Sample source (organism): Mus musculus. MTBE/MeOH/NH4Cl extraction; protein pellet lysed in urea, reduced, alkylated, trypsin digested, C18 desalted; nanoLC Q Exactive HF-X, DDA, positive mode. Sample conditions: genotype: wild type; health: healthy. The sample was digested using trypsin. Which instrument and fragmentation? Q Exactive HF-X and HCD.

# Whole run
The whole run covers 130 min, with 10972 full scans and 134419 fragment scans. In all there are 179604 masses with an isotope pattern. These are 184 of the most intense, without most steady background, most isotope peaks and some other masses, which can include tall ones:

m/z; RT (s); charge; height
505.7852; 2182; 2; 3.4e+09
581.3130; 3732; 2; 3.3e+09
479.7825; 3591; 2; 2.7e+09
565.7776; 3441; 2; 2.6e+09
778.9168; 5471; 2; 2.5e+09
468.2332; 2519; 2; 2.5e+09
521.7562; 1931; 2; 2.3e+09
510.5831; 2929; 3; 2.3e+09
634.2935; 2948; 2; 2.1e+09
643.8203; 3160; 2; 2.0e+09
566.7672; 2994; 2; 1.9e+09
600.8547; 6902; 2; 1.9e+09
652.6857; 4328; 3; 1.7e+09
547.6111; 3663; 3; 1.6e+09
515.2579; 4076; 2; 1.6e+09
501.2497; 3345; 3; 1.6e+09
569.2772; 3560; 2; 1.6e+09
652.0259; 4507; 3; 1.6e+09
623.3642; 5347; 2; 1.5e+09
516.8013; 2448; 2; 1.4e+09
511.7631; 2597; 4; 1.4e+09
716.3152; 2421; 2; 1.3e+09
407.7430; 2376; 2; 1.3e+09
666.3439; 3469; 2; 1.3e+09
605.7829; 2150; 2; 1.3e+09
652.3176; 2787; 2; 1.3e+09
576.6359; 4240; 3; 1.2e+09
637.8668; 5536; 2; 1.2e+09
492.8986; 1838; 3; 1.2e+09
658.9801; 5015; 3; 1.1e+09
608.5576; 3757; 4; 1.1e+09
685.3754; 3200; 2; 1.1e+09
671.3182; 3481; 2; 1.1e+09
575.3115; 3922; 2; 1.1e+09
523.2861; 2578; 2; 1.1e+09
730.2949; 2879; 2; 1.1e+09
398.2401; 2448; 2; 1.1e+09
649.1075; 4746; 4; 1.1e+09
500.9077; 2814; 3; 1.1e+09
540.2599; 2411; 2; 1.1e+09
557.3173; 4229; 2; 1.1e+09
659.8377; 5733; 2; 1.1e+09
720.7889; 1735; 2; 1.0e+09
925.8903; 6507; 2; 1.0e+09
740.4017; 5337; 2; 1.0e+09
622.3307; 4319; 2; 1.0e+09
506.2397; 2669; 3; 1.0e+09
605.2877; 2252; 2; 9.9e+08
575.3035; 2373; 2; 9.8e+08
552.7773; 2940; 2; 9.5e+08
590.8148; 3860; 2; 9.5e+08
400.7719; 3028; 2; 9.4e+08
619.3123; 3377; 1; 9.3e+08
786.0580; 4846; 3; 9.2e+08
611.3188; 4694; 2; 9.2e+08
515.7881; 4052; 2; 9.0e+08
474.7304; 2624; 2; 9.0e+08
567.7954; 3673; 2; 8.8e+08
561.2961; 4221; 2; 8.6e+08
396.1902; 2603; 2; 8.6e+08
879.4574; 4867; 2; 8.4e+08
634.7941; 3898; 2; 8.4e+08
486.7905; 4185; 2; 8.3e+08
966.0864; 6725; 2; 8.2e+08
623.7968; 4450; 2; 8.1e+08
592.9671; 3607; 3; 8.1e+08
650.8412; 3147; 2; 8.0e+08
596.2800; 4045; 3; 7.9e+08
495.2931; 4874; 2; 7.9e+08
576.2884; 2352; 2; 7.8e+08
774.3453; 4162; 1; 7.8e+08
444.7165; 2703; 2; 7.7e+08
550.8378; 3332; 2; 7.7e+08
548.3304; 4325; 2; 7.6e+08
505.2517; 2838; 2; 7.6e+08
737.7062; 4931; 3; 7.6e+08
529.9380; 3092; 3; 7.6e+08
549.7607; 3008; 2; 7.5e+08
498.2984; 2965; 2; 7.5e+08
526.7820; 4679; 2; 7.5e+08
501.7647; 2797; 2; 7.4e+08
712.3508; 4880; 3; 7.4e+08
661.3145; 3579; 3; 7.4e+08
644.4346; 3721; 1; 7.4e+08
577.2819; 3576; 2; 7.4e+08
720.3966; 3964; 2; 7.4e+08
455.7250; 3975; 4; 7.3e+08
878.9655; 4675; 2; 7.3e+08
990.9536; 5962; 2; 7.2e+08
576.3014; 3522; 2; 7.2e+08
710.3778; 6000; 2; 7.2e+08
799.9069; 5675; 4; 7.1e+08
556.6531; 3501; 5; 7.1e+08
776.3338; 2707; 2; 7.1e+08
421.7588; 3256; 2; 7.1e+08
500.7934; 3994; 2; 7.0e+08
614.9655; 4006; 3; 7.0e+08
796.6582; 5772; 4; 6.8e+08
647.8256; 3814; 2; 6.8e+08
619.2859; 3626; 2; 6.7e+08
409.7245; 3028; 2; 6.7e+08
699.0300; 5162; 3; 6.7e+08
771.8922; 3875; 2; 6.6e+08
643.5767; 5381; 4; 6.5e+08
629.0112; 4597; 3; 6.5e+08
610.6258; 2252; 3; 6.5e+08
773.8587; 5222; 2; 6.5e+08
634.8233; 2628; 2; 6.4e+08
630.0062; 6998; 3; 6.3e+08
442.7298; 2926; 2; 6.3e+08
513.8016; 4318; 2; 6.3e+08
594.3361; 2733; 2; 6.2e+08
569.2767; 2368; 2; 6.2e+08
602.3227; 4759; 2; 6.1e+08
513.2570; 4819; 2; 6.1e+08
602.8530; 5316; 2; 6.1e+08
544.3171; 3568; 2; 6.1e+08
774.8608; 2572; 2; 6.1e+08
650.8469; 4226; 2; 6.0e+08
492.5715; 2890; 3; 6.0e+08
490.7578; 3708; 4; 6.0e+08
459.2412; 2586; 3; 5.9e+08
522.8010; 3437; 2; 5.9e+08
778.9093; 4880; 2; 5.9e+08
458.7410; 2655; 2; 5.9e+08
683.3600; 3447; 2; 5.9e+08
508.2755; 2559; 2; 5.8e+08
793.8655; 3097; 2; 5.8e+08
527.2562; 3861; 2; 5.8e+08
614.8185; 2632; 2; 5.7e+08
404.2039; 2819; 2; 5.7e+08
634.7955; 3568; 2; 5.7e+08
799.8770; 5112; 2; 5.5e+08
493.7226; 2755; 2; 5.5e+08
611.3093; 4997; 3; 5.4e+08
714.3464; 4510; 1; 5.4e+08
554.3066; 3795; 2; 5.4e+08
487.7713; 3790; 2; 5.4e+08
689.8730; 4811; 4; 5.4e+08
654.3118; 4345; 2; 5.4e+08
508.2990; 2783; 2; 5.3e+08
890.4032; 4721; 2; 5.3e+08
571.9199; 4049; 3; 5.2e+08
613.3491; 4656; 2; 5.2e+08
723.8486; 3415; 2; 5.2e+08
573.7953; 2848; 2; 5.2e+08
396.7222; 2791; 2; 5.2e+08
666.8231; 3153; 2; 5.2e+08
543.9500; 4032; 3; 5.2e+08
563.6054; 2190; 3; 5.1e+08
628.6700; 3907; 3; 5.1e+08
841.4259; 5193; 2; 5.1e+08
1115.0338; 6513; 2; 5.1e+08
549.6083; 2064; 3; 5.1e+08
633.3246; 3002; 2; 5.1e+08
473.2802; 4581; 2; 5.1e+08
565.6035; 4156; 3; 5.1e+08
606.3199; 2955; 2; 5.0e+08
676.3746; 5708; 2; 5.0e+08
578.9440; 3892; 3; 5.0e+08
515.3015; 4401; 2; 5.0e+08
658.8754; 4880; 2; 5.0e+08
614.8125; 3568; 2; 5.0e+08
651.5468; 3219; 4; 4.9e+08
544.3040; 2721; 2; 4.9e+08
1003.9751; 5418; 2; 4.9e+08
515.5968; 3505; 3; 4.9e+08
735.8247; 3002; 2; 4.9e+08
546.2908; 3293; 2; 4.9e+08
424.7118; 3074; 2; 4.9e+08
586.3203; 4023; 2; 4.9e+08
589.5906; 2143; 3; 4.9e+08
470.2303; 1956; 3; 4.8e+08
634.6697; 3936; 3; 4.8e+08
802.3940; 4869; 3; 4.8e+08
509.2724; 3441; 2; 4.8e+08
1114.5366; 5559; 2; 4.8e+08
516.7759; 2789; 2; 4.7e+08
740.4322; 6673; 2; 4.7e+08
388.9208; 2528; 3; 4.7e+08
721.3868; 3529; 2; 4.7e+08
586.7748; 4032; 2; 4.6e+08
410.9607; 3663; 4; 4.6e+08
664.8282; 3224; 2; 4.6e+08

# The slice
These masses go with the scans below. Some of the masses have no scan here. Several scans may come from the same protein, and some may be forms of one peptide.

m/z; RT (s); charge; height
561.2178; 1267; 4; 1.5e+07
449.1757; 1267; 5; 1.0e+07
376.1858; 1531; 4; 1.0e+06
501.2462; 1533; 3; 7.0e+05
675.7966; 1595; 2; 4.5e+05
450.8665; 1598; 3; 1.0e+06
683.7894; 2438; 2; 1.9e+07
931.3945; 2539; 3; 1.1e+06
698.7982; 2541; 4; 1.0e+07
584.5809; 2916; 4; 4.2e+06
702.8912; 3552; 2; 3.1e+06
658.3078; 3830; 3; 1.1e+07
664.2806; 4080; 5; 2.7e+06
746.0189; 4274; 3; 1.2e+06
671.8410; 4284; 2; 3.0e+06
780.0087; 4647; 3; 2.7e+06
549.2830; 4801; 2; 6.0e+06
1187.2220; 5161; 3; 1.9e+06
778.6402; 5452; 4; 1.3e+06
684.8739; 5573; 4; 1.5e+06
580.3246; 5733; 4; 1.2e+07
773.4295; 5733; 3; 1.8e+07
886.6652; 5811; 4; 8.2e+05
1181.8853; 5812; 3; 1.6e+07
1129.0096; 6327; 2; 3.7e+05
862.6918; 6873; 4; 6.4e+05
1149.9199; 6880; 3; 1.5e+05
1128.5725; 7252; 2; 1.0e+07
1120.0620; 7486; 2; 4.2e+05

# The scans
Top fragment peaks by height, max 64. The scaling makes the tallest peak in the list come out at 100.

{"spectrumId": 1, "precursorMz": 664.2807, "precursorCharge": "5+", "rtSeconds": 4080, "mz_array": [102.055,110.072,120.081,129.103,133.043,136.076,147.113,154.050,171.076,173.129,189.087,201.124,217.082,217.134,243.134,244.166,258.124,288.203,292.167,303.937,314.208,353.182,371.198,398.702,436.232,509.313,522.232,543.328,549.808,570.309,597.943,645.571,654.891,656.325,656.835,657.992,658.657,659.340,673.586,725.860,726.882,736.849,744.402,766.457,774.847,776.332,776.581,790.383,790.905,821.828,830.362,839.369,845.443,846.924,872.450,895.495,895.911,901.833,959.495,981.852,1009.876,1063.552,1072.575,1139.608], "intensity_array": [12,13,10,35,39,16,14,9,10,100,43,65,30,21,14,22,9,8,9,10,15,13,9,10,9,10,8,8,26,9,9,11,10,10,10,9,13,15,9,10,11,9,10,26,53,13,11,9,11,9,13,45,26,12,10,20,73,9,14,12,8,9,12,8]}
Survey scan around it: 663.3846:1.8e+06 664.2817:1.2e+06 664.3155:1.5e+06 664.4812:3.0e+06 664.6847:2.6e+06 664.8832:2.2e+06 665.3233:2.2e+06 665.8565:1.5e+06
Matches:
* SEC[Carbamidomethyl]C[Carbamidomethyl]C[Carbamidomethyl]DGGRGWGPHC[Carbamidomethyl]EIC[Carbamidomethyl]PFEGTVAYKK	high, 90%
Peak identities: 189.09: a(2), 133.04: Imm-C(cam), 129.10: y(1)-H2O, 217.08: b(2), 766.46: y(7), 895.50: y(8), 136.08: Imm-Y, 147.11: y(1), 110.07: Imm-H, 102.06: Imm-E, 509.31: y(4), 120.08: Imm-F, 673.59: b(17) 3+, 570.31: y(10) 2+, 1009.88: b(17) 2+, 1139.61: y(10)

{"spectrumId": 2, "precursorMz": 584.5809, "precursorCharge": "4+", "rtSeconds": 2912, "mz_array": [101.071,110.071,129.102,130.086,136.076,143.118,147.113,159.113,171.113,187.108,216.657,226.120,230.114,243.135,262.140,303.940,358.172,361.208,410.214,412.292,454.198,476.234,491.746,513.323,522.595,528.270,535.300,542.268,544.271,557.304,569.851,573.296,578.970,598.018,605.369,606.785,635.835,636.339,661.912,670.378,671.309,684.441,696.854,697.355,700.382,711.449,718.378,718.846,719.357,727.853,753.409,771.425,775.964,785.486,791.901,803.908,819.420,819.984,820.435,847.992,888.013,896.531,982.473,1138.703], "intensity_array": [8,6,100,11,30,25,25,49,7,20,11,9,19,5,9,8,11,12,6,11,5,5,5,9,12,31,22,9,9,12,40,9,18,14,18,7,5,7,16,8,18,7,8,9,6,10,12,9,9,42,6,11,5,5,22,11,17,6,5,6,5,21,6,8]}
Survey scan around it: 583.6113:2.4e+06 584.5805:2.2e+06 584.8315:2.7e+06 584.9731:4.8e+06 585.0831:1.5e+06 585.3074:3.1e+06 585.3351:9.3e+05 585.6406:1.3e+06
Matches:
* SVTQQPGSEVIAPQKTPAQLKK	very high, 99%
Peak identities: 129.10: y(1)-H2O, 159.11: a(2), 569.85: y(10) 2+, 147.11: y(1), 896.53: y(17) 2+, 187.11: b(2), 605.37: y(11) 2+, 661.91: y(12) 2+, 598.02: y(17) 3+, 130.09: y(1)-NH3, 358.17: internal TQQ, 711.45: y(13) 2+, 544.27: b(5), 1138.70: y(10), 101.07: Imm-Q, 684.44: y(6), 847.99: y(16) 2+, 888.01: y(17)-NH3 2+, 785.49: y(7), 775.96: y(14) 2+
Probably mixed in: GLKLEETYTNKDVDK (3+, m/z 584.97): 171.11: b(2), 262.14: y(2), 361.21: y(3), 412.29: b(4), 476.23: y(4), 670.38: b(6), 718.38: y(6), 771.43: b(7), 819.42: y(7)

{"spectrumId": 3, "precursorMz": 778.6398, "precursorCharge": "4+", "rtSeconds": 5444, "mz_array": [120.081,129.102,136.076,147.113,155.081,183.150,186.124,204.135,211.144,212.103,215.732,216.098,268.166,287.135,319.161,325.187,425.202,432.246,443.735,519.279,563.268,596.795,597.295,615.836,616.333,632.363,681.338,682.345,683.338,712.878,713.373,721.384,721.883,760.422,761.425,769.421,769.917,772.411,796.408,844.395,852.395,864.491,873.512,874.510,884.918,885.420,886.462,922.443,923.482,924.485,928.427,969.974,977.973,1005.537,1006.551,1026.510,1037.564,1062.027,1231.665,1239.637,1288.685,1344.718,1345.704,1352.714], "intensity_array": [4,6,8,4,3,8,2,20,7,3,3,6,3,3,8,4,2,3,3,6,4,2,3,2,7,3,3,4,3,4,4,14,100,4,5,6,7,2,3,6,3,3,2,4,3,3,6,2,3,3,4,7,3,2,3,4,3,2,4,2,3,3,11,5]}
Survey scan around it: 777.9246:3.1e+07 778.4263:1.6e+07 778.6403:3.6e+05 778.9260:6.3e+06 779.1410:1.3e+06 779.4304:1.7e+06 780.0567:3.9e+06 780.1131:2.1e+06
Matches:
* IPAYFITVHDPAVPPGEDPDGRYWVSGR	low, 60%
* anything else	low, 40%
Peak identities: 183.15: a(2), 136.08: Imm-Y, 211.14: b(2), 844.40: y(15) 2+, 713.37: b(13) 2+ isotope, 563.27: y(15) 3+, 712.88: b(13) 2+, 120.08: Imm-F, 885.42: y(16)-NH3 2+, 923.48: y(7), 597.30: y(10) 2+ isotope, 977.97: y(18) 2+, 884.92: y(16)-H2O 2+, 596.80: y(10) 2+

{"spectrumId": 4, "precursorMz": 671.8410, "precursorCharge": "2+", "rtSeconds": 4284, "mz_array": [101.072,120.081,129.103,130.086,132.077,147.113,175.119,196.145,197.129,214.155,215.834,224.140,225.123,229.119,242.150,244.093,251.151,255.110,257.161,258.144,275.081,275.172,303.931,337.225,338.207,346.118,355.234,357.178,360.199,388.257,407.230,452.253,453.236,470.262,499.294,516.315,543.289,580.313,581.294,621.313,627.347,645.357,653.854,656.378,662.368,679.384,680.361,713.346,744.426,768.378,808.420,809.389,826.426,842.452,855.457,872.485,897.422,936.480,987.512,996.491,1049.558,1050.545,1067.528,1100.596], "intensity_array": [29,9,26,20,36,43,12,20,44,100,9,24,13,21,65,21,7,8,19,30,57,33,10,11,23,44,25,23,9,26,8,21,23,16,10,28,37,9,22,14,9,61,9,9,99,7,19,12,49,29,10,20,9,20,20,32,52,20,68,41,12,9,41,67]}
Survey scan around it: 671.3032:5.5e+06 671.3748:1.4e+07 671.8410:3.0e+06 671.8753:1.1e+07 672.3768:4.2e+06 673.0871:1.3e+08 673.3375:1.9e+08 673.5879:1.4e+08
Matches:
* QDGTVWIPSPSR	low, 55%
* anything else	low, 45%
Peak identities: 543.29: y(5), 101.07: a(1), 244.09: b(2), 842.45: y(7), 175.12: y(1), 656.38: y(6)

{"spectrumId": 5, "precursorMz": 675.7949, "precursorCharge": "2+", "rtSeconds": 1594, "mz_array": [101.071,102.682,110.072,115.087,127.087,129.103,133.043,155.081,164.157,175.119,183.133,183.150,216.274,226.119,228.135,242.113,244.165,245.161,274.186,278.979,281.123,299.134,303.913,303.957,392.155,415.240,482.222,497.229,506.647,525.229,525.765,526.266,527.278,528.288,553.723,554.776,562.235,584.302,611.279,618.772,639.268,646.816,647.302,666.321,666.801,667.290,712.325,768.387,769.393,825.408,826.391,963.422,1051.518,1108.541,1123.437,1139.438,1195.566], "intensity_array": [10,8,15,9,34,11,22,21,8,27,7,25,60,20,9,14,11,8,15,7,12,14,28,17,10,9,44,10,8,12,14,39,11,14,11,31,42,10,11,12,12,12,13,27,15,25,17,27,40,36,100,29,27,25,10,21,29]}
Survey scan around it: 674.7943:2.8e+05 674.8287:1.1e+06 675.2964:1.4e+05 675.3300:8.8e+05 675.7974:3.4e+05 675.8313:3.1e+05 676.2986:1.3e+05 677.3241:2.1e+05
Matches:
* GGIC[Carbamidomethyl]HNTEGSYR	very high, 99%
Peak identities: 482.22: y(8) 2+, 562.24: y(9) 2+, 963.42: y(8), 175.12: y(1), 667.29: parent-NH3 2+, 133.04: Imm-C(cam), 712.33: y(6), 666.80: parent-H2O 2+, 110.07: Imm-H, 618.77: y(10) 2+, 525.23: b(5), 639.27: b(6), 611.28: y(5), 553.72: y(9)-NH3 2+, 497.23: a(5), 228.14: b(3)

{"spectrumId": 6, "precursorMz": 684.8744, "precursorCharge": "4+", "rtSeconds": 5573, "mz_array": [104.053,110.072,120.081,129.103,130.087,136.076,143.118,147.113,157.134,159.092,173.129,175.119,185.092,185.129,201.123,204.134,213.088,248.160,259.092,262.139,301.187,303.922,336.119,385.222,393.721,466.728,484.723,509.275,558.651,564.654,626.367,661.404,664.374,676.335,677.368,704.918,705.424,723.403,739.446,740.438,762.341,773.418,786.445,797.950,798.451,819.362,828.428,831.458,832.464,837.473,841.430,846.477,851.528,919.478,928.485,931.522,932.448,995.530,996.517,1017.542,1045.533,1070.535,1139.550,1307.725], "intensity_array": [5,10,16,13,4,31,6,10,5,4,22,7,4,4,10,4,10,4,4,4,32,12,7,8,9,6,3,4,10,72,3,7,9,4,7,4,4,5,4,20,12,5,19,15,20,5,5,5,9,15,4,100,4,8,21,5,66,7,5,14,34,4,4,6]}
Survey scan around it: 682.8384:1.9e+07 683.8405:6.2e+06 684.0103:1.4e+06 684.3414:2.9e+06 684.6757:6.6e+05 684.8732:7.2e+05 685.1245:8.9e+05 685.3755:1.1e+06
Matches:
* FDREVDIGIPDATGRLEILQIHTK	very high, 99%
Peak identities: 846.48: y(15) 2+, 564.65: y(15) 3+, 932.45: b(8), 1045.53: b(9), 740.44: y(13) 2+, 798.45: y(14) 2+ isotope, 120.08: Imm-F, 837.47: y(15)-H2O 2+, 797.95: y(14) 2+, 1017.54: a(9), 129.10: y(1)-H2O, 762.34: b(6), 147.11: y(1), 110.07: Imm-H, 213.09: internal PD, 385.22: y(3), 466.73: b(8) 2+, 931.52: y(17) 2+, 248.16: y(2), 705.42: y(12) 2+ isotope, 704.92: y(12) 2+, 130.09: y(1)-NH3, 185.09: internal PD-CO, 739.45: y(6), 626.37: y(5)

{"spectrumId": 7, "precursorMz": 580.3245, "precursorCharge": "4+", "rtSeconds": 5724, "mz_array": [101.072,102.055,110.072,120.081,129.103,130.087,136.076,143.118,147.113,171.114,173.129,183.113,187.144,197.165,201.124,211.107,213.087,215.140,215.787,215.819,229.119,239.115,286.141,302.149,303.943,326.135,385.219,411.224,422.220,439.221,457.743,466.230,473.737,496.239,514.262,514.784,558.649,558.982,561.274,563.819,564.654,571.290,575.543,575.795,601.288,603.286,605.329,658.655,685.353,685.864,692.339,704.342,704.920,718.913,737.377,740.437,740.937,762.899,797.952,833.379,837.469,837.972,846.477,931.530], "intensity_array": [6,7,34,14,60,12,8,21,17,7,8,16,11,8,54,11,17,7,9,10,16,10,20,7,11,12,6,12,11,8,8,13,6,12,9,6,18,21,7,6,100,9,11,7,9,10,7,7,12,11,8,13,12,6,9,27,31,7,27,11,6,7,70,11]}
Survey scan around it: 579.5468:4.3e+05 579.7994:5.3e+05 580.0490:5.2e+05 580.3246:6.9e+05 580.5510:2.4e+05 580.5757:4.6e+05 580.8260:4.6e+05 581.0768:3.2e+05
Against scan 6, this peptide measures about 418.20 Da lighter. Recurring here: scan 6's y(1), y(3), y(12) 2+, y(13) 2+, y(14) 2+, y(15) 2+, y(15) 3+ and y(17) 2+.
Matches:
* EVDIGIPDATGRLEILQIHTK	high, 90%
Peak identities: 564.65: y(15) 3+, 846.48: y(15) 2+, 129.10: y(1)-H2O, 201.12: a(2), 110.07: Imm-H, 740.94: y(13) 2+ isotope, 740.44: y(13) 2+, 797.95: y(14) 2+, 143.12: internal IG-CO, 286.14: internal DIG, 147.11: y(1), 213.09: internal PD, 229.12: b(2), 704.92: y(12) 2+, 326.14: b(3)-H2O, 130.09: y(1)-NH3, 496.24: b(5)-H2O, 931.53: y(17) 2+, 211.11: b(2)-H2O, 239.12: internal HT, 439.22: b(4)-H2O, 171.11: internal IG, 837.97: y(15)-H2O 2+ isotope, 102.06: a(1), 385.22: y(3), 837.47: y(15)-H2O 2+, 101.07: Imm-Q
Probably mixed in: KLTFDTHALVQDLETHGFDK (4+, m/z 579.55): 466.23: y(4), 603.29: y(5), 605.33: b(5), 704.34: y(6), 833.38: y(7)

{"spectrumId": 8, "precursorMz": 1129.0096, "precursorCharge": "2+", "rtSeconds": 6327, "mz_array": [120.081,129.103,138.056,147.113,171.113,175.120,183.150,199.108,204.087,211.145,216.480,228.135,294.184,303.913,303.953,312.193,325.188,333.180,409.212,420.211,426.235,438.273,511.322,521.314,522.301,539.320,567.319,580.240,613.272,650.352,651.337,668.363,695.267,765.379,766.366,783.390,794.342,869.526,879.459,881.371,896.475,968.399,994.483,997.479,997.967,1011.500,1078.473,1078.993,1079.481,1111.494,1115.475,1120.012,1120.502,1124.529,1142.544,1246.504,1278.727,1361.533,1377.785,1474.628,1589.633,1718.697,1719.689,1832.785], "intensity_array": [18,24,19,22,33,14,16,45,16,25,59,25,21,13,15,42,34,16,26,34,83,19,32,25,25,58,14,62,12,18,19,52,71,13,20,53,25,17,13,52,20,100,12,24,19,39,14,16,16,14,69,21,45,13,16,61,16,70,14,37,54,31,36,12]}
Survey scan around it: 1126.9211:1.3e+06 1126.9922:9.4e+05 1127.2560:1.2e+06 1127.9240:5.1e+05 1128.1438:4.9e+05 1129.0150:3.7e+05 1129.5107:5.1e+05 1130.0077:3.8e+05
Matches:
* TPLNLEDLDMFSSVDC[Carbamidomethyl]SGEK	very high, 99%
Peak identities: 968.40: y(9), 426.24: b(4), 695.27: y(6), 1361.53: y(12), 1115.48: y(10), 580.24: y(5), 1246.50: y(11), 539.32: b(5), 1589.63: y(14), 783.39: b(7), 881.37: y(8), 668.36: b(6), 199.11: b(2), 1120.50: parent-NH3 2+, 312.19: b(3), 1011.50: b(9), 1474.63: y(13), 1719.69: y(15) isotope, 325.19: internal PLN, 420.21: y(4), 171.11: a(2), 511.32: a(5), 1718.70: y(15), 409.21: b(4)-NH3, 211.15: internal PL, 521.31: b(5)-H2O, 228.14: internal LN, 794.34: y(7), 522.30: b(5)-NH3, 129.10: y(1)-H2O, 147.11: y(1), 294.18: b(3)-H2O, 1120.01: parent-H2O 2+, 766.37: b(7)-NH3, 896.48: b(8), 438.27: internal PLNL, 651.34: b(6)-NH3, 650.35: b(6)-H2O, 120.08: Imm-F, 333.18: y(3), 183.15: internal PL-CO, 1142.54: b(10), 1078.47: y(19) 2+, 567.32: internal PLNLE, 765.38: b(7)-H2O, 879.46: b(8)-NH3, 1124.53: b(10)-H2O, 994.48: b(9)-NH3

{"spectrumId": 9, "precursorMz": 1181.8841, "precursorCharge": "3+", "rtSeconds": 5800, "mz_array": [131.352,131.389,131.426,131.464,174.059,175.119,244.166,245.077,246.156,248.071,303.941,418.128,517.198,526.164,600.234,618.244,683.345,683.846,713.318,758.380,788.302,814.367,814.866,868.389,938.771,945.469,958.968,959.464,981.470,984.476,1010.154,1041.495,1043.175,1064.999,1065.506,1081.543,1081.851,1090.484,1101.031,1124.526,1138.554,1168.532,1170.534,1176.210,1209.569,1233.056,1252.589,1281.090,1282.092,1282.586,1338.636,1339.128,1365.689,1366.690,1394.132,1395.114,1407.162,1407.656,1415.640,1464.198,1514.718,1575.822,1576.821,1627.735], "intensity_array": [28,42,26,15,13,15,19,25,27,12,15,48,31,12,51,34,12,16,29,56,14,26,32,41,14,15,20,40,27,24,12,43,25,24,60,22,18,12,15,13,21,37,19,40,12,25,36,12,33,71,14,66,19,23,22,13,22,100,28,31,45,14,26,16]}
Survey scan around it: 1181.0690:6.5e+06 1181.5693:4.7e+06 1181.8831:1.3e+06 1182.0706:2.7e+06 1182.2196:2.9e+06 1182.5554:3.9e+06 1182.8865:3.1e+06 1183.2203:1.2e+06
Matches:
* [Acetyl]-MEDVTLHIVERPYSGFPDASSEGPEPTQGEAR	very high, 99%
Peak identities: 1282.59: y(24) 2+ isotope, 1065.51: b(18) 2+ isotope, 758.38: y(7), 600.23: b(5)-H2O, 418.13: b(3), 1041.50: y(10), 868.39: b(7), 959.46: b(16) 2+ isotope, 1176.21: parent-NH3 3+, 618.24: b(5), 1282.09: y(24) 2+, 814.87: y(16) 2+ isotope, 517.20: b(4), 713.32: b(6)-H2O, 1415.64: y(14), 246.16: y(2), 981.47: b(8), 814.37: y(16) 2+, 245.08: internal ED, 1065.00: b(18) 2+, 984.48: y(9), 1366.69: b(11) isotope, 1407.16: y(26) 2+, 958.97: b(16) 2+, 1170.53: y(11), 1365.69: b(11), 683.85: b(11) 2+ isotope, 1627.74: y(16), 175.12: y(1), 1338.64: y(25) 2+, 174.06: b(1), 683.35: b(11) 2+, 1209.57: b(10)

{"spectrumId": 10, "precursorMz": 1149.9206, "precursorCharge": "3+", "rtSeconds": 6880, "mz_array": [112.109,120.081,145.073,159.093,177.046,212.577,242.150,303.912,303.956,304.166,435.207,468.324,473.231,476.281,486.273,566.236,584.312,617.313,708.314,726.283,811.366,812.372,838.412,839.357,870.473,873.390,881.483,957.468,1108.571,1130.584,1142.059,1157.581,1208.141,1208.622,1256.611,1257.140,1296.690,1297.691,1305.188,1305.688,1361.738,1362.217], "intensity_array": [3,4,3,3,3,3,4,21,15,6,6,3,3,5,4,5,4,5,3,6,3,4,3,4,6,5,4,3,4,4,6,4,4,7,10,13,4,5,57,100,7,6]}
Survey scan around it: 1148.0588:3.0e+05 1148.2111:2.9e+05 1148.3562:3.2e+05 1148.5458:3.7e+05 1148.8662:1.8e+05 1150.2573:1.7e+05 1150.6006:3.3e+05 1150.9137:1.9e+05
Matches:
* GVFMMC[Carbamidomethyl]IPPPNVTGSLHLGHALTNAIQDSLTR	low, 60%
* anything else	low, 40%
Peak identities: 1305.69: y(25) 2+ isotope, 1305.19: y(25) 2+, 1361.74: y(26) 2+, 726.28: b(6), 435.21: b(4), 304.17: b(3), 566.24: b(5), 476.28: y(4), 120.08: Imm-F, 1208.14: y(23) 2+, 839.36: b(7), 1296.69: y(25)-NH3 2+, 811.37: a(7)

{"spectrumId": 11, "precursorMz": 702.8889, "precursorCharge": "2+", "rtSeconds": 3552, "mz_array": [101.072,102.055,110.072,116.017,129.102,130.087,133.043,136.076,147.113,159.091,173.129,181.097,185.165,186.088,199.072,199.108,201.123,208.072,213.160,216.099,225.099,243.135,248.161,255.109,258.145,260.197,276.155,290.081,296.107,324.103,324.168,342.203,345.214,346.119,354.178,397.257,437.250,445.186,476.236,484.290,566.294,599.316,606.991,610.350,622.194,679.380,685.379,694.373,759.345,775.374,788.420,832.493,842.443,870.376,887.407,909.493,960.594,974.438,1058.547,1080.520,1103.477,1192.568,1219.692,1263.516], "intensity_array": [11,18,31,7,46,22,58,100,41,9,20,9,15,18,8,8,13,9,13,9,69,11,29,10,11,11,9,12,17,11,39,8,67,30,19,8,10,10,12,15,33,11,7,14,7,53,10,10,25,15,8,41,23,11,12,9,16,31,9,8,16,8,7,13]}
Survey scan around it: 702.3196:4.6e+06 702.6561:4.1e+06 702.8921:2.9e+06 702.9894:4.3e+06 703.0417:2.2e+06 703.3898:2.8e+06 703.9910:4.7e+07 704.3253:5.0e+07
Matches:
* GQC[Carbamidomethyl]VKPLFGAVTK	very high, 99%
Peak identities: 133.04: Imm-C(cam), 129.10: y(1)-H2O, 147.11: y(1), 832.49: y(8), 346.12: b(3), 248.16: y(2), 130.09: y(1)-NH3, 186.09: b(2), 960.59: y(9), 610.35: y(11) 2+, 101.07: Imm-Q, 694.37: parent-NH3 2+, 445.19: b(4), 1058.55: b(10), 1219.69: y(11)
Probably mixed in: SHVLELYC[Carbamidomethyl]ESQC[Carbamidomethyl]DSHLK (3+, m/z 702.32): 225.10: b(2), 260.20: y(2), 324.17: b(3), 397.26: y(3), 437.25: b(4), 484.29: y(4), 566.29: b(5), 599.32: y(5), 679.38: b(6), 759.35: y(6), 842.44: b(7), 887.41: y(7), 974.44: y(8), 1103.48: y(9), 1263.52: y(10)

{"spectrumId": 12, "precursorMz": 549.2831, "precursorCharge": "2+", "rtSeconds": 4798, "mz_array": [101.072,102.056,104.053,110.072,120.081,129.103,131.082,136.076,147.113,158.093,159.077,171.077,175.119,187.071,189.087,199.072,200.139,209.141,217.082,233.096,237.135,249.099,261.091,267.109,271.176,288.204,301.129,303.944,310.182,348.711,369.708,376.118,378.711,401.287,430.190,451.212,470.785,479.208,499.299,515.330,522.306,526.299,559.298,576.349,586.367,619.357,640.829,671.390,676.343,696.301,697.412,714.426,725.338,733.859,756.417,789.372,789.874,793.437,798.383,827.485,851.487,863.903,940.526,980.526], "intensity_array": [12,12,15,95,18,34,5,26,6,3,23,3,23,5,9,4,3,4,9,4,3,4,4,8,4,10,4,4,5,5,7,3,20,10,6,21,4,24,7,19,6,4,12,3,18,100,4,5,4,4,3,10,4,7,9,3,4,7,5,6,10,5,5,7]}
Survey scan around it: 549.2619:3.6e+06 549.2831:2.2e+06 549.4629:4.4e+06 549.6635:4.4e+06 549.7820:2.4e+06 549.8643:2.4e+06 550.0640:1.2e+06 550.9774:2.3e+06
Matches:
* C[Pyro-carbamidomethyl]VVHPFLSR	low, 40%
* anything else	low, 60%
Peak identities: 619.36: y(5), 110.07: Imm-H, 479.21: b(4), 175.12: y(1), 451.21: a(4), 378.71: y(6) 2+, 120.08: Imm-F, 756.42: y(6), 369.71: y(6)-H2O 2+, 522.31: y(4), 310.18: y(5) 2+, 209.14: internal VH-CO, 237.14: internal VH, 158.09: y(1)-NH3

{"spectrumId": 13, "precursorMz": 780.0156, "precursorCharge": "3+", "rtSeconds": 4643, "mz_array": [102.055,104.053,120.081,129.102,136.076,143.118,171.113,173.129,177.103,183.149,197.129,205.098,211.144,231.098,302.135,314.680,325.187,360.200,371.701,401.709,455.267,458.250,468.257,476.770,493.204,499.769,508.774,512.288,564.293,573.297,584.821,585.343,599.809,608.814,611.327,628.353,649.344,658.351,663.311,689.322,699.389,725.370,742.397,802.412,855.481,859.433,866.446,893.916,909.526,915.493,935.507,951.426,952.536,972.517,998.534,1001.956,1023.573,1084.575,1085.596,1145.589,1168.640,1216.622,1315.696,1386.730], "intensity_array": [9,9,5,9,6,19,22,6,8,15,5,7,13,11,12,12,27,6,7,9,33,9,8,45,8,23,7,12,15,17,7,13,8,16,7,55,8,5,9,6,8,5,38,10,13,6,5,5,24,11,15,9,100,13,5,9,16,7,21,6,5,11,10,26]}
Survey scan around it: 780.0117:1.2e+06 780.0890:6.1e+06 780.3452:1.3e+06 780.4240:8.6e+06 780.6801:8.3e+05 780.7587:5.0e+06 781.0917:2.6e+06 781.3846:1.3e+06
Matches:
* GFMTN[Deamidated]GADIDEC[Carbamidomethyl]KVIHDVC[Carbamidomethyl]R	low, 60%
* anything else	low, 40%
Peak identities: 951.43: y(16) 2+, 102.06: Imm-E, 104.05: Imm-M, 1001.96: y(17) 2+, 177.10: a(2), 205.10: b(2), 893.92: y(15) 2+, 120.08: Imm-F

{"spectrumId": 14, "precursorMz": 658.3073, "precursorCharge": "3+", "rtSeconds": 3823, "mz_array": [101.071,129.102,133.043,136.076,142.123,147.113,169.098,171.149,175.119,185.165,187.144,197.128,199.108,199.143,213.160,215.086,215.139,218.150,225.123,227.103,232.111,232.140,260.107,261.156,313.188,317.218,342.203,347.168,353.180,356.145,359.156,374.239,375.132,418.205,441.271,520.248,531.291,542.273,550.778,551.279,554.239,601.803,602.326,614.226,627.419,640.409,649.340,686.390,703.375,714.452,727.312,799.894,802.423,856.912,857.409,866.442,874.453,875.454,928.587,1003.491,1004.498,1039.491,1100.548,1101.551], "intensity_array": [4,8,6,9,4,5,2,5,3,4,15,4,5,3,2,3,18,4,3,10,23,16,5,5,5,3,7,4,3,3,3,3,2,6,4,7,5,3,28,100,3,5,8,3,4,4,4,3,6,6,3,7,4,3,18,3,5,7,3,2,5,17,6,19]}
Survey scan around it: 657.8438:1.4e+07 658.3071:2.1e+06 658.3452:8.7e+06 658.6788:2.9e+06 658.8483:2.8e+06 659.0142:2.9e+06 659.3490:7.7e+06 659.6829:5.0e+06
Matches:
* C[Carbamidomethyl]VDVRPGYC[Carbamidomethyl]YTALAN[Deamidated]GR	very high, 99%
Peak identities: 232.11: a(2), 857.41: y(15) 2+, 232.14: y(2), 136.08: Imm-Y, 602.33: y(6), 799.89: y(14) 2+, 133.04: a(1), 418.21: y(4), 703.38: y(7), 531.29: y(5), 260.11: b(2), 347.17: y(3), 866.44: y(8), 175.12: y(1), 554.24: b(9) 2+, 375.13: b(3)

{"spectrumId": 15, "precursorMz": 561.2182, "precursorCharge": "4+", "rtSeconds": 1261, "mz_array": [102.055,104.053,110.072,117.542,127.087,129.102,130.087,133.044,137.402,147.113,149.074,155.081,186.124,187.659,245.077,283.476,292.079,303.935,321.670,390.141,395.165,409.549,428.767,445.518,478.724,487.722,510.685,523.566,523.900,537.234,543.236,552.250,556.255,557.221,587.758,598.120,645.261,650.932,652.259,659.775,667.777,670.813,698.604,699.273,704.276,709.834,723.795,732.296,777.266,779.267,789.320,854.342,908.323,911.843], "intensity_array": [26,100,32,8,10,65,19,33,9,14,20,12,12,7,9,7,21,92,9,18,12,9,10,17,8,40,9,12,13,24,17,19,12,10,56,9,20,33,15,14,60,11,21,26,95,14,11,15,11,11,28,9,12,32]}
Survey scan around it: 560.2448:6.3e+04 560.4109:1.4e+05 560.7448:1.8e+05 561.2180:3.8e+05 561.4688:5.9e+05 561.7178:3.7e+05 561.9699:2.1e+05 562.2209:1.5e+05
Matches:
* MC[Carbamidomethyl]KDEDEC[Carbamidomethyl]AEGKHDC[Carbamidomethyl]TEK	very high, 99%
Peak identities: 104.05: Imm-M, 704.28: y(17) 3+, 129.10: y(1)-H2O, 667.78: y(11) 2+, 587.76: y(10) 2+, 487.72: y(8) 2+, 133.04: Imm-C(cam), 650.93: y(16) 3+, 110.07: Imm-H, 911.84: y(15) 2+, 789.32: y(6), 102.06: Imm-E, 537.23: y(4), 292.08: b(2), 130.09: y(1)-NH3, 552.25: y(9) 2+, 390.14: b(6) 2+, 543.24: y(9)-H2O 2+, 445.52: y(11) 3+, 732.30: y(12) 2+, 652.26: y(5), 147.11: y(1), 395.17: y(6) 2+, 908.32: b(7), 186.12: internal GK, 779.27: b(6), 723.80: y(12)-NH3 2+, 245.08: internal DE, 854.34: y(14) 2+, 478.72: y(8)-H2O 2+

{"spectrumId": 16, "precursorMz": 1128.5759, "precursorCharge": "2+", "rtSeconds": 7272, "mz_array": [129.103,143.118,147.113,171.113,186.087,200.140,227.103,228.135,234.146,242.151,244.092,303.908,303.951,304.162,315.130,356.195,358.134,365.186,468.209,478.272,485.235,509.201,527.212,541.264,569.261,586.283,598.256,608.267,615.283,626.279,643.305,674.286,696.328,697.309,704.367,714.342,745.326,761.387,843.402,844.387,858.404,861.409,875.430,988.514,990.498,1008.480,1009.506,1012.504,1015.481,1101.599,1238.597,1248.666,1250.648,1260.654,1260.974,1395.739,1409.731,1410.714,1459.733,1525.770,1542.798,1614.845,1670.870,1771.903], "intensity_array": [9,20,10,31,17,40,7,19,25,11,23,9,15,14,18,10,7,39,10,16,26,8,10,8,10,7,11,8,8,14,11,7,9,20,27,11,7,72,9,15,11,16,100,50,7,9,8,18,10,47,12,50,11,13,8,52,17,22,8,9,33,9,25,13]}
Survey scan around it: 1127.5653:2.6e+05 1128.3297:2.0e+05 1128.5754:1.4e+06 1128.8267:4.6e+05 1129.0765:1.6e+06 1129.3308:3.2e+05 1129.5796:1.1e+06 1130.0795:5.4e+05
Matches:
* AVANETGAFFFLINGPEIMSK	very high, 99%
Peak identities: 875.43: y(8), 761.39: y(7), 1395.74: y(12), 1248.67: y(11), 988.51: y(9), 1101.60: y(10), 200.14: internal IN-CO, 365.19: y(3), 1542.80: y(13), 171.11: b(2), 704.37: y(6), 485.24: b(5), 1670.87: y(15), 234.15: y(2), 244.09: internal NE, 697.31: b(8)-NH3, 143.12: a(2), 228.14: internal IN, 315.13: internal ANE, 186.09: internal AN, 861.41: b(9), 478.27: y(4), 844.39: b(9)-NH3, 626.28: b(7)-NH3, 1771.90: y(16), 242.15: b(3), 858.40: y(8)-NH3, 714.34: b(8), 643.31: b(7), 356.20: b(4), 147.11: y(1), 468.21: b(5)-NH3, 569.26: b(6)-NH3, 129.10: y(1)-H2O, 843.40: b(9)-H2O, 1525.77: y(13)-NH3, 696.33: b(8)-H2O, 1008.48: b(10), 227.10: internal PE, 586.28: b(6)

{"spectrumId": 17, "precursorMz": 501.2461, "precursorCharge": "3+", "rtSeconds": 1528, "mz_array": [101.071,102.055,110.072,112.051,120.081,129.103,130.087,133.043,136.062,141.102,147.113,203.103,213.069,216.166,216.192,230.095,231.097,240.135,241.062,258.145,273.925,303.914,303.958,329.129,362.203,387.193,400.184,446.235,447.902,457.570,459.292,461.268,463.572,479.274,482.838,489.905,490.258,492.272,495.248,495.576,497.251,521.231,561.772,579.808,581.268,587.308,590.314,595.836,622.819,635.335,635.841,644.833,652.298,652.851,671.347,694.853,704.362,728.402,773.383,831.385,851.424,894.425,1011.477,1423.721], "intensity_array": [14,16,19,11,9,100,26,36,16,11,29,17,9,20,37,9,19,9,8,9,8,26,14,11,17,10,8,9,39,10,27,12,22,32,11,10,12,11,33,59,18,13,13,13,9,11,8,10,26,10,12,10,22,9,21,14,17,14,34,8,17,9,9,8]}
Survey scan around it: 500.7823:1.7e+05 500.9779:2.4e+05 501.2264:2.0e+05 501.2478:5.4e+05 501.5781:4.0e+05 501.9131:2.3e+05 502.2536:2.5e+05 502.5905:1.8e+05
Matches:
* C[Carbamidomethyl]PAGHKFNEVSQK	very high, 99%
Peak identities: 129.10: y(1)-H2O, 495.58: parent-NH3 3+, 447.90: y(12) 3+, 133.04: a(1), 495.25: parent-H2O 3+, 147.11: y(1), 130.09: y(1)-NH3, 622.82: y(11) 2+, 671.35: y(12) 2+, 110.07: Imm-H, 704.36: y(6), 851.42: y(7), 362.20: y(3), 102.06: Imm-E, 101.07: Imm-Q, 521.23: b(9) 2+, 561.77: b(10)-H2O 2+, 490.26: y(8) 2+, 461.27: y(4), 329.13: b(3), 587.31: y(10) 2+, 258.15: y(2)-NH3, 120.08: Imm-F, 230.10: a(2), 590.31: y(5)

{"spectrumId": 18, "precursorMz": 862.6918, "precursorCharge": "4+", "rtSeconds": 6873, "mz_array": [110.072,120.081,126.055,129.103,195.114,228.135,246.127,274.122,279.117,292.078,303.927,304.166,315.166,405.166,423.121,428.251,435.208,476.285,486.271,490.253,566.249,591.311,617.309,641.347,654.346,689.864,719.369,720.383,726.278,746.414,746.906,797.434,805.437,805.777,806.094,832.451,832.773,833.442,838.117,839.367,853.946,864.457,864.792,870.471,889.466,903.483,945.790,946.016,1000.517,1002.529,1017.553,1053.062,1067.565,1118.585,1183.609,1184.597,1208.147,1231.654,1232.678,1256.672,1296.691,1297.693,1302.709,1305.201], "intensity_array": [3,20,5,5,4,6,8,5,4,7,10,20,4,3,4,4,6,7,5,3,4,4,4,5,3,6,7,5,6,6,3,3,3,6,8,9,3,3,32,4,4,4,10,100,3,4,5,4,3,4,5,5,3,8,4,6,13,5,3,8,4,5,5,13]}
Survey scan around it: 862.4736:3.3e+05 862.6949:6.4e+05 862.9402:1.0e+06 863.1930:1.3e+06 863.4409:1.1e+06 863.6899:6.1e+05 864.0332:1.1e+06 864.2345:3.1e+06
Matches:
* GVFMMC[Carbamidomethyl]IPPPNVTGSLHLGHALTNAIQDSLTR	very high, 99%
Peak identities: 870.47: y(25) 3+, 838.12: y(24) 3+, 120.08: Imm-F, 304.17: b(3), 1208.15: y(23) 2+, 1305.20: y(25) 2+, 832.45: y(7), 246.13: internal C[Carbamidomethyl]I-CO, 1118.59: y(10), 1256.67: y(24) 2+, 476.29: y(4), 292.08: internal MC[Carbamidomethyl], 719.37: y(6), 435.21: b(4), 726.28: b(6), 805.78: y(23) 3+, 1053.06: y(20) 2+, 1231.65: y(11), 129.10: a(2), 1302.71: y(12), 720.38: y(13) 2+, 274.12: internal C[Carbamidomethyl]I, 315.17: internal NVT, 566.25: b(5), 903.48: y(8), 423.12: internal MMC[Carbamidomethyl], 1002.53: y(19) 2+, 195.11: internal PP, 839.37: b(7), 591.31: y(5), 279.12: internal FM, 1296.69: y(25)-NH3 2+, 1000.52: y(9)-NH3, 110.07: Imm-H, 405.17: internal MC[Carbamidomethyl]I, 805.44: y(15) 2+

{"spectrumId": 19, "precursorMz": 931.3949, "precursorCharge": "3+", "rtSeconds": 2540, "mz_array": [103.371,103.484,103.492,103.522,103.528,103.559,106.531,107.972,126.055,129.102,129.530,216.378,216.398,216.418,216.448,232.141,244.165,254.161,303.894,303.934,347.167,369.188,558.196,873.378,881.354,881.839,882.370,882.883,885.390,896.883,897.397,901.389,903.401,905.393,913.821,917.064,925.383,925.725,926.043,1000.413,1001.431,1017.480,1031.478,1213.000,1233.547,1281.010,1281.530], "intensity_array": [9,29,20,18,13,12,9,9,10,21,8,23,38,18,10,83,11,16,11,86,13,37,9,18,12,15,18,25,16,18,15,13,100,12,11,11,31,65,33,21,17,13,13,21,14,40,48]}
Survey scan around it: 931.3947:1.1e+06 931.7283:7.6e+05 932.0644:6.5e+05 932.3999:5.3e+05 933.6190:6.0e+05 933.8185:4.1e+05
Matches:
* RPDGEGC[Carbamidomethyl]IDENEC[Carbamidomethyl]QTKPGIC[Carbamidomethyl]EN[Deamidated]GR	high, 90%
Peak identities: 903.40: y(8), 232.14: y(2), 925.73: parent-NH3 3+, 1281.01: b(22) 2+, 369.19: b(3), 925.38: parent-H2O 3+, 1000.41: b(9), 896.88: y(15) 2+, 254.16: b(2), 885.39: b(8), 347.17: y(3), 881.35: b(15) 2+

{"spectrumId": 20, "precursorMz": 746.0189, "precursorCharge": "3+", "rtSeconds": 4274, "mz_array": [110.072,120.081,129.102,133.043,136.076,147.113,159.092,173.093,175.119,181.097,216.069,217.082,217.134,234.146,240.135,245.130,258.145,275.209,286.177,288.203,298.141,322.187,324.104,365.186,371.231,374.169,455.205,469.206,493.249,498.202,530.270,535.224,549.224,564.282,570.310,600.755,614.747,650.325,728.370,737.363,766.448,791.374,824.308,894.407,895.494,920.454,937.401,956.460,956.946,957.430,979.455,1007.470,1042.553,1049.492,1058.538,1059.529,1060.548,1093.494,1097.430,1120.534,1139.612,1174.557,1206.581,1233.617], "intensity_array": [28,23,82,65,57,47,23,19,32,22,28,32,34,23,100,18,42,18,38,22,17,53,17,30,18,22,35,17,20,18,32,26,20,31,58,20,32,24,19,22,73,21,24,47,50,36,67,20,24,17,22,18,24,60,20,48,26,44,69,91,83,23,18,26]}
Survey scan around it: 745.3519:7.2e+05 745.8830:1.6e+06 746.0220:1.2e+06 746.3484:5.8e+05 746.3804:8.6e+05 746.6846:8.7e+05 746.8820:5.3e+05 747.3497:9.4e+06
Relative to scan 1, the neutral mass is about 1081.33 Da lighter. Shared peaks include scan 1's y(1), y(7), y(8), y(10) and y(10) 2+. Moved by the same mass, divided by the ion's charge: that scan's b(17) 2+ to 469.21 (b(8) 2+ here).
Matches:
* GWGPHC[Carbamidomethyl]EIC[Carbamidomethyl]PFEGTVAYKK	high, 90%
Peak identities: 1139.61: y(10), 129.10: y(1)-H2O, 766.45: y(7), 1097.43: b(9), 937.40: b(8), 133.04: Imm-C(cam), 570.31: y(10) 2+, 136.08: Imm-Y, 895.49: y(8), 147.11: y(1), 110.07: Imm-H, 650.33: y(11) 2+, 1042.55: y(9), 824.31: b(7), 159.09: Imm-W, 120.08: Imm-F, 549.22: b(9) 2+, 275.21: y(2), 469.21: b(8) 2+
Probably mixed in: GTVLAEDQLAQMSK (2+, m/z 745.88): 234.15: y(2), 258.15: b(3), 365.19: y(3), 371.23: b(4), 493.25: y(4), 564.28: y(5), 920.45: y(8), 1049.49: y(9), 1120.53: y(10), 1233.62: y(11)

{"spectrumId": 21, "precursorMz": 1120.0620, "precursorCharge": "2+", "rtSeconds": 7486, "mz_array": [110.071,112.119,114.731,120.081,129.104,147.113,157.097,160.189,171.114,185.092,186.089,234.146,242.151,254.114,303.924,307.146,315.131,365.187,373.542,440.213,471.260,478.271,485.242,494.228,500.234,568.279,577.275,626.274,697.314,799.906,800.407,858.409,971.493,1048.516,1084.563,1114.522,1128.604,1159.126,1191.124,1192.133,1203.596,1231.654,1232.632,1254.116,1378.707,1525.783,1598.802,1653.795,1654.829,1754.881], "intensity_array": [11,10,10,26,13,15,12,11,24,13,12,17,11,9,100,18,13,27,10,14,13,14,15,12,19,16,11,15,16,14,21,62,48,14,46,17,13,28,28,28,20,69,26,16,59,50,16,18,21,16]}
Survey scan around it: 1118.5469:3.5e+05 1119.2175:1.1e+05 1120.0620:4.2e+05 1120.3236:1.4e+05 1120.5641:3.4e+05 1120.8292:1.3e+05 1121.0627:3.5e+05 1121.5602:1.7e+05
Relative to scan 16, the neutral mass is about 17.03 Da lighter. Recurring here: scan 16's b(2), b(3), b(5), y(1), y(2), y(3) and y(4). Moved by the same mass: that scan's y(8) to 858.41, y(9) to 971.49, y(10) to 1084.56, y(11) to 1231.65, y(12) to 1378.71.
Matches:
* AVANETGAFFFLIN[Ammonia-loss]GPEIMSK	moderate, 70%
* anything else	very low, 30%
Peak identities: 1231.65: y(11), 858.41: y(8), 1378.71: y(12), 1525.78: y(13), 971.49: y(9), 1084.56: y(10), 365.19: y(3), 120.08: Imm-F, 171.11: b(2), 234.15: y(2), 697.31: b(8)-NH3, 568.28: b(6)-H2O, 1754.88: y(16), 485.24: b(5), 147.11: y(1), 626.27: b(7)-NH3, 478.27: y(4), 471.26: internal FLIN[Ammonia-loss], 315.13: internal ANE, 129.10: y(1)-H2O, 186.09: internal AN, 242.15: b(3)

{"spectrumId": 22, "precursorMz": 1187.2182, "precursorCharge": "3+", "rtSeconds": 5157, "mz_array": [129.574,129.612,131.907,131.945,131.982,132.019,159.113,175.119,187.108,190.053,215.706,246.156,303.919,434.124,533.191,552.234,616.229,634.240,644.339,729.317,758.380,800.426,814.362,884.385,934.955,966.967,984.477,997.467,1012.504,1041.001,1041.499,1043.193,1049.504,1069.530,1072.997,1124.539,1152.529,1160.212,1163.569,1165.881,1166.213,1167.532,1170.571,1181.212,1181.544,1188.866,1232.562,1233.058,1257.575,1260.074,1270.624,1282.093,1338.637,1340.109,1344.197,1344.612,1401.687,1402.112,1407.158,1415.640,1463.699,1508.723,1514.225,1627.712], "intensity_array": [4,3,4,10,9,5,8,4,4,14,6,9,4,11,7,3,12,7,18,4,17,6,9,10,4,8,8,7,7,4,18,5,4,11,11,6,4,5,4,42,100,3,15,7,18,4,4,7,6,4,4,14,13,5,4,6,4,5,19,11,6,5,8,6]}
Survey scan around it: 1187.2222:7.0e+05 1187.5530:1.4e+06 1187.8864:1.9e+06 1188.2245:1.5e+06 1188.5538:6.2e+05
Against scan 9, this peptide measures about 16.00 Da heavier. Shared peaks include scan 9's y(9), y(10), y(14), y(16), y(16) 2+, y(24) 2+, y(25) 2+ and y(26) 2+. Shifted by that mass: that scan's b(3) to 434.12, b(4) to 533.19, b(5) to 634.24, b(7) to 884.39, b(8) to 997.47.
Matches:
* [Acetyl]-M[Oxidation]EDVTLHIVERPYSGFPDASSEGPEPTQGEAR	very high, 99%
Peak identities: 1166.21: parent-CH4SO 3+ isotope, 1165.88: parent-CH4SO 3+, 1407.16: y(26) 2+, 1041.50: y(10), 1181.54: parent-NH3 3+, 758.38: y(7), 190.05: b(1), 1282.09: y(24) 2+, 1338.64: y(25) 2+, 616.23: b(5)-H2O, 1073.00: b(18) 2+, 1415.64: y(14), 434.12: b(3), 884.39: b(7), 814.36: y(16) 2+, 246.16: y(2), 966.97: b(16) 2+, 984.48: y(9), 1514.23: y(28) 2+, 634.24: b(5), 997.47: b(8), 1233.06: y(23) 2+ isotope, 533.19: b(4), 1181.21: parent-H2O 3+, 1344.61: y(13), 1257.58: y(12), 1627.71: y(16), 1463.70: y(27) 2+, 1260.07: b(22) 2+, 729.32: b(6)-H2O, 175.12: y(1), 1232.56: y(23) 2+, 1152.53: y(11)-H2O

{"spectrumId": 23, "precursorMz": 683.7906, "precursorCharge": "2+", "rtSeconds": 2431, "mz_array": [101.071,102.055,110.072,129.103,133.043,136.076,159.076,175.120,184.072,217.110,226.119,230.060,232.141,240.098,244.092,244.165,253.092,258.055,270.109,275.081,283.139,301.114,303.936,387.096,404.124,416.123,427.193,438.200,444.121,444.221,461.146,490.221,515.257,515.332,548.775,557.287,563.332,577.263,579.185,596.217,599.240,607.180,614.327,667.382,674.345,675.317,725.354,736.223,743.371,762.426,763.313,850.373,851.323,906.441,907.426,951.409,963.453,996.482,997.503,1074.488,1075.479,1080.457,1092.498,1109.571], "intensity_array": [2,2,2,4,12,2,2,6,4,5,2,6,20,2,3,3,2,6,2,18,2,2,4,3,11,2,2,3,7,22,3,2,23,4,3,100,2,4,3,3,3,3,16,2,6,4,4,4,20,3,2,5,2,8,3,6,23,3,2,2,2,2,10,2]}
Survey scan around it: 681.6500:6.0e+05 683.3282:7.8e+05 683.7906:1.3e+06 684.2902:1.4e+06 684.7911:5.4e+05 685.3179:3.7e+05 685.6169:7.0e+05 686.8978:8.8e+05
Matches:
* C[Carbamidomethyl]NEGYEVAPDGR	very high, 99%
Peak identities: 963.45: y(9), 515.26: y(5), 444.22: y(4), 232.14: y(2), 743.37: y(7), 275.08: b(2), 614.33: y(6), 133.04: a(1), 404.12: b(3), 1092.50: y(10), 906.44: y(8), 444.12: b(4)-NH3, 258.06: b(2)-NH3, 175.12: y(1), 736.22: b(6)-NH3, 725.35: y(7)-H2O, 461.15: b(4), 387.10: b(3)-NH3, 244.09: internal NE, 607.18: b(5)-NH3, 102.06: Imm-E, 427.19: y(4)-NH3, 1075.48: y(10)-NH3, 1074.49: y(10)-H2O, 301.11: internal NEG, 136.08: Imm-Y, 270.11: internal PDG

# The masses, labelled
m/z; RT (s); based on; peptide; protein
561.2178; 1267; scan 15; MC[Carbamidomethyl]KDEDEC[Carbamidomethyl]AEGKHDC[Carbamidomethyl]TEK; Fbn1
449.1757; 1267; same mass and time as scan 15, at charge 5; MC[Carbamidomethyl]KDEDEC[Carbamidomethyl]AEGKHDC[Carbamidomethyl]TEK; Fbn1
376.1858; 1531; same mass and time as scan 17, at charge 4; C[Carbamidomethyl]PAGHKFNEVSQK; Fbn1
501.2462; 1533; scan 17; C[Carbamidomethyl]PAGHKFNEVSQK; Fbn1
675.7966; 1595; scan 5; GGIC[Carbamidomethyl]HNTEGSYR; Fbn1
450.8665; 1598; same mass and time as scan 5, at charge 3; GGIC[Carbamidomethyl]HNTEGSYR; Fbn1
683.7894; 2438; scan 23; C[Carbamidomethyl]NEGYEVAPDGR; Fbn1
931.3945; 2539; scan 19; RPDGEGC[Carbamidomethyl]IDENEC[Carbamidomethyl]QTKPGIC[Carbamidomethyl]EN[Deamidated]GR; Fbn1
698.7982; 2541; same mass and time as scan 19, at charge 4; RPDGEGC[Carbamidomethyl]IDENEC[Carbamidomethyl]QTKPGIC[Carbamidomethyl]EN[Deamidated]GR; Fbn1
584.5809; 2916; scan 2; SVTQQPGSEVIAPQKTPAQLKK; Vars1
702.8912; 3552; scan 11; GQC[Carbamidomethyl]VKPLFGAVTK; Fbn1
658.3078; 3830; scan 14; C[Carbamidomethyl]VDVRPGYC[Carbamidomethyl]YTALAN[Deamidated]GR; Fbn1
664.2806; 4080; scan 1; SEC[Carbamidomethyl]C[Carbamidomethyl]C[Carbamidomethyl]DGGRGWGPHC[Carbamidomethyl]EIC[Carbamidomethyl]PFEGTVAYKK; Fbn1
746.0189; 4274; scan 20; GWGPHC[Carbamidomethyl]EIC[Carbamidomethyl]PFEGTVAYKK; Fbn1
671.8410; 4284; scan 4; QDGTVWIPSPSR (uncertain); -
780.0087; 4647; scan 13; GFMTN[Deamidated]GADIDEC[Carbamidomethyl]KVIHDVC[Carbamidomethyl]R (uncertain); Fbn1, if the peptide is right
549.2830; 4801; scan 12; C[Pyro-carbamidomethyl]VVHPFLSR (only a guess); Vars1, if the peptide is right
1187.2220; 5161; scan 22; [Acetyl]-M[Oxidation]EDVTLHIVERPYSGFPDASSEGPEPTQGEAR; Cavin1
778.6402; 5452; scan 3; IPAYFITVHDPAVPPGEDPDGRYWVSGR (uncertain); Vars1, if the peptide is right
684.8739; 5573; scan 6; FDREVDIGIPDATGRLEILQIHTK; Vcp
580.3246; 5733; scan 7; EVDIGIPDATGRLEILQIHTK; Vcp
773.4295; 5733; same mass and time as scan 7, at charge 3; EVDIGIPDATGRLEILQIHTK; Vcp
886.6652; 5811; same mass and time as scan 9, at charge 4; [Acetyl]-MEDVTLHIVERPYSGFPDASSEGPEPTQGEAR; Cavin1
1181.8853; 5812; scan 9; [Acetyl]-MEDVTLHIVERPYSGFPDASSEGPEPTQGEAR; Cavin1
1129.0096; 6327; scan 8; TPLNLEDLDMFSSVDC[Carbamidomethyl]SGEK; Synrg
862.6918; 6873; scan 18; GVFMMC[Carbamidomethyl]IPPPNVTGSLHLGHALTNAIQDSLTR; Vars1
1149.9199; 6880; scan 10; GVFMMC[Carbamidomethyl]IPPPNVTGSLHLGHALTNAIQDSLTR (uncertain); Vars1, if the peptide is right
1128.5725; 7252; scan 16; AVANETGAFFFLINGPEIMSK; Vcp
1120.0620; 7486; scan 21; AVANETGAFFFLIN[Ammonia-loss]GPEIMSK (uncertain); Vcp, if the peptide is right

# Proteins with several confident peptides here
- Scans 1, 5, 11, 14, 15, 17, 19, 20 and 23: 9 peptides of Fibrillin-1 (Fbn1, Q61554). These scans cover residues 273-285, 328-344, 670-682, 1128-1139, 1960-1971, 2246-2263, 2285-2308 and 2363-2390 of its 2873 residues. Scan 13 may belong here too.
- Scans 2 and 18: 2 peptides of Valine--tRNA ligase (Vars1, Q9Z1Q9). These scans cover residues 215-236 and 334-365 of its 1263 residues. Scans 3, 10 and 12 may belong here too.
- Scans 6, 7 and 16: 3 peptides of Transitional endoplasmic reticulum ATPase (Vcp, Q01853). These scans cover residues 257-277 and 363-386 of its 806 residues. Scan 21 may belong here too.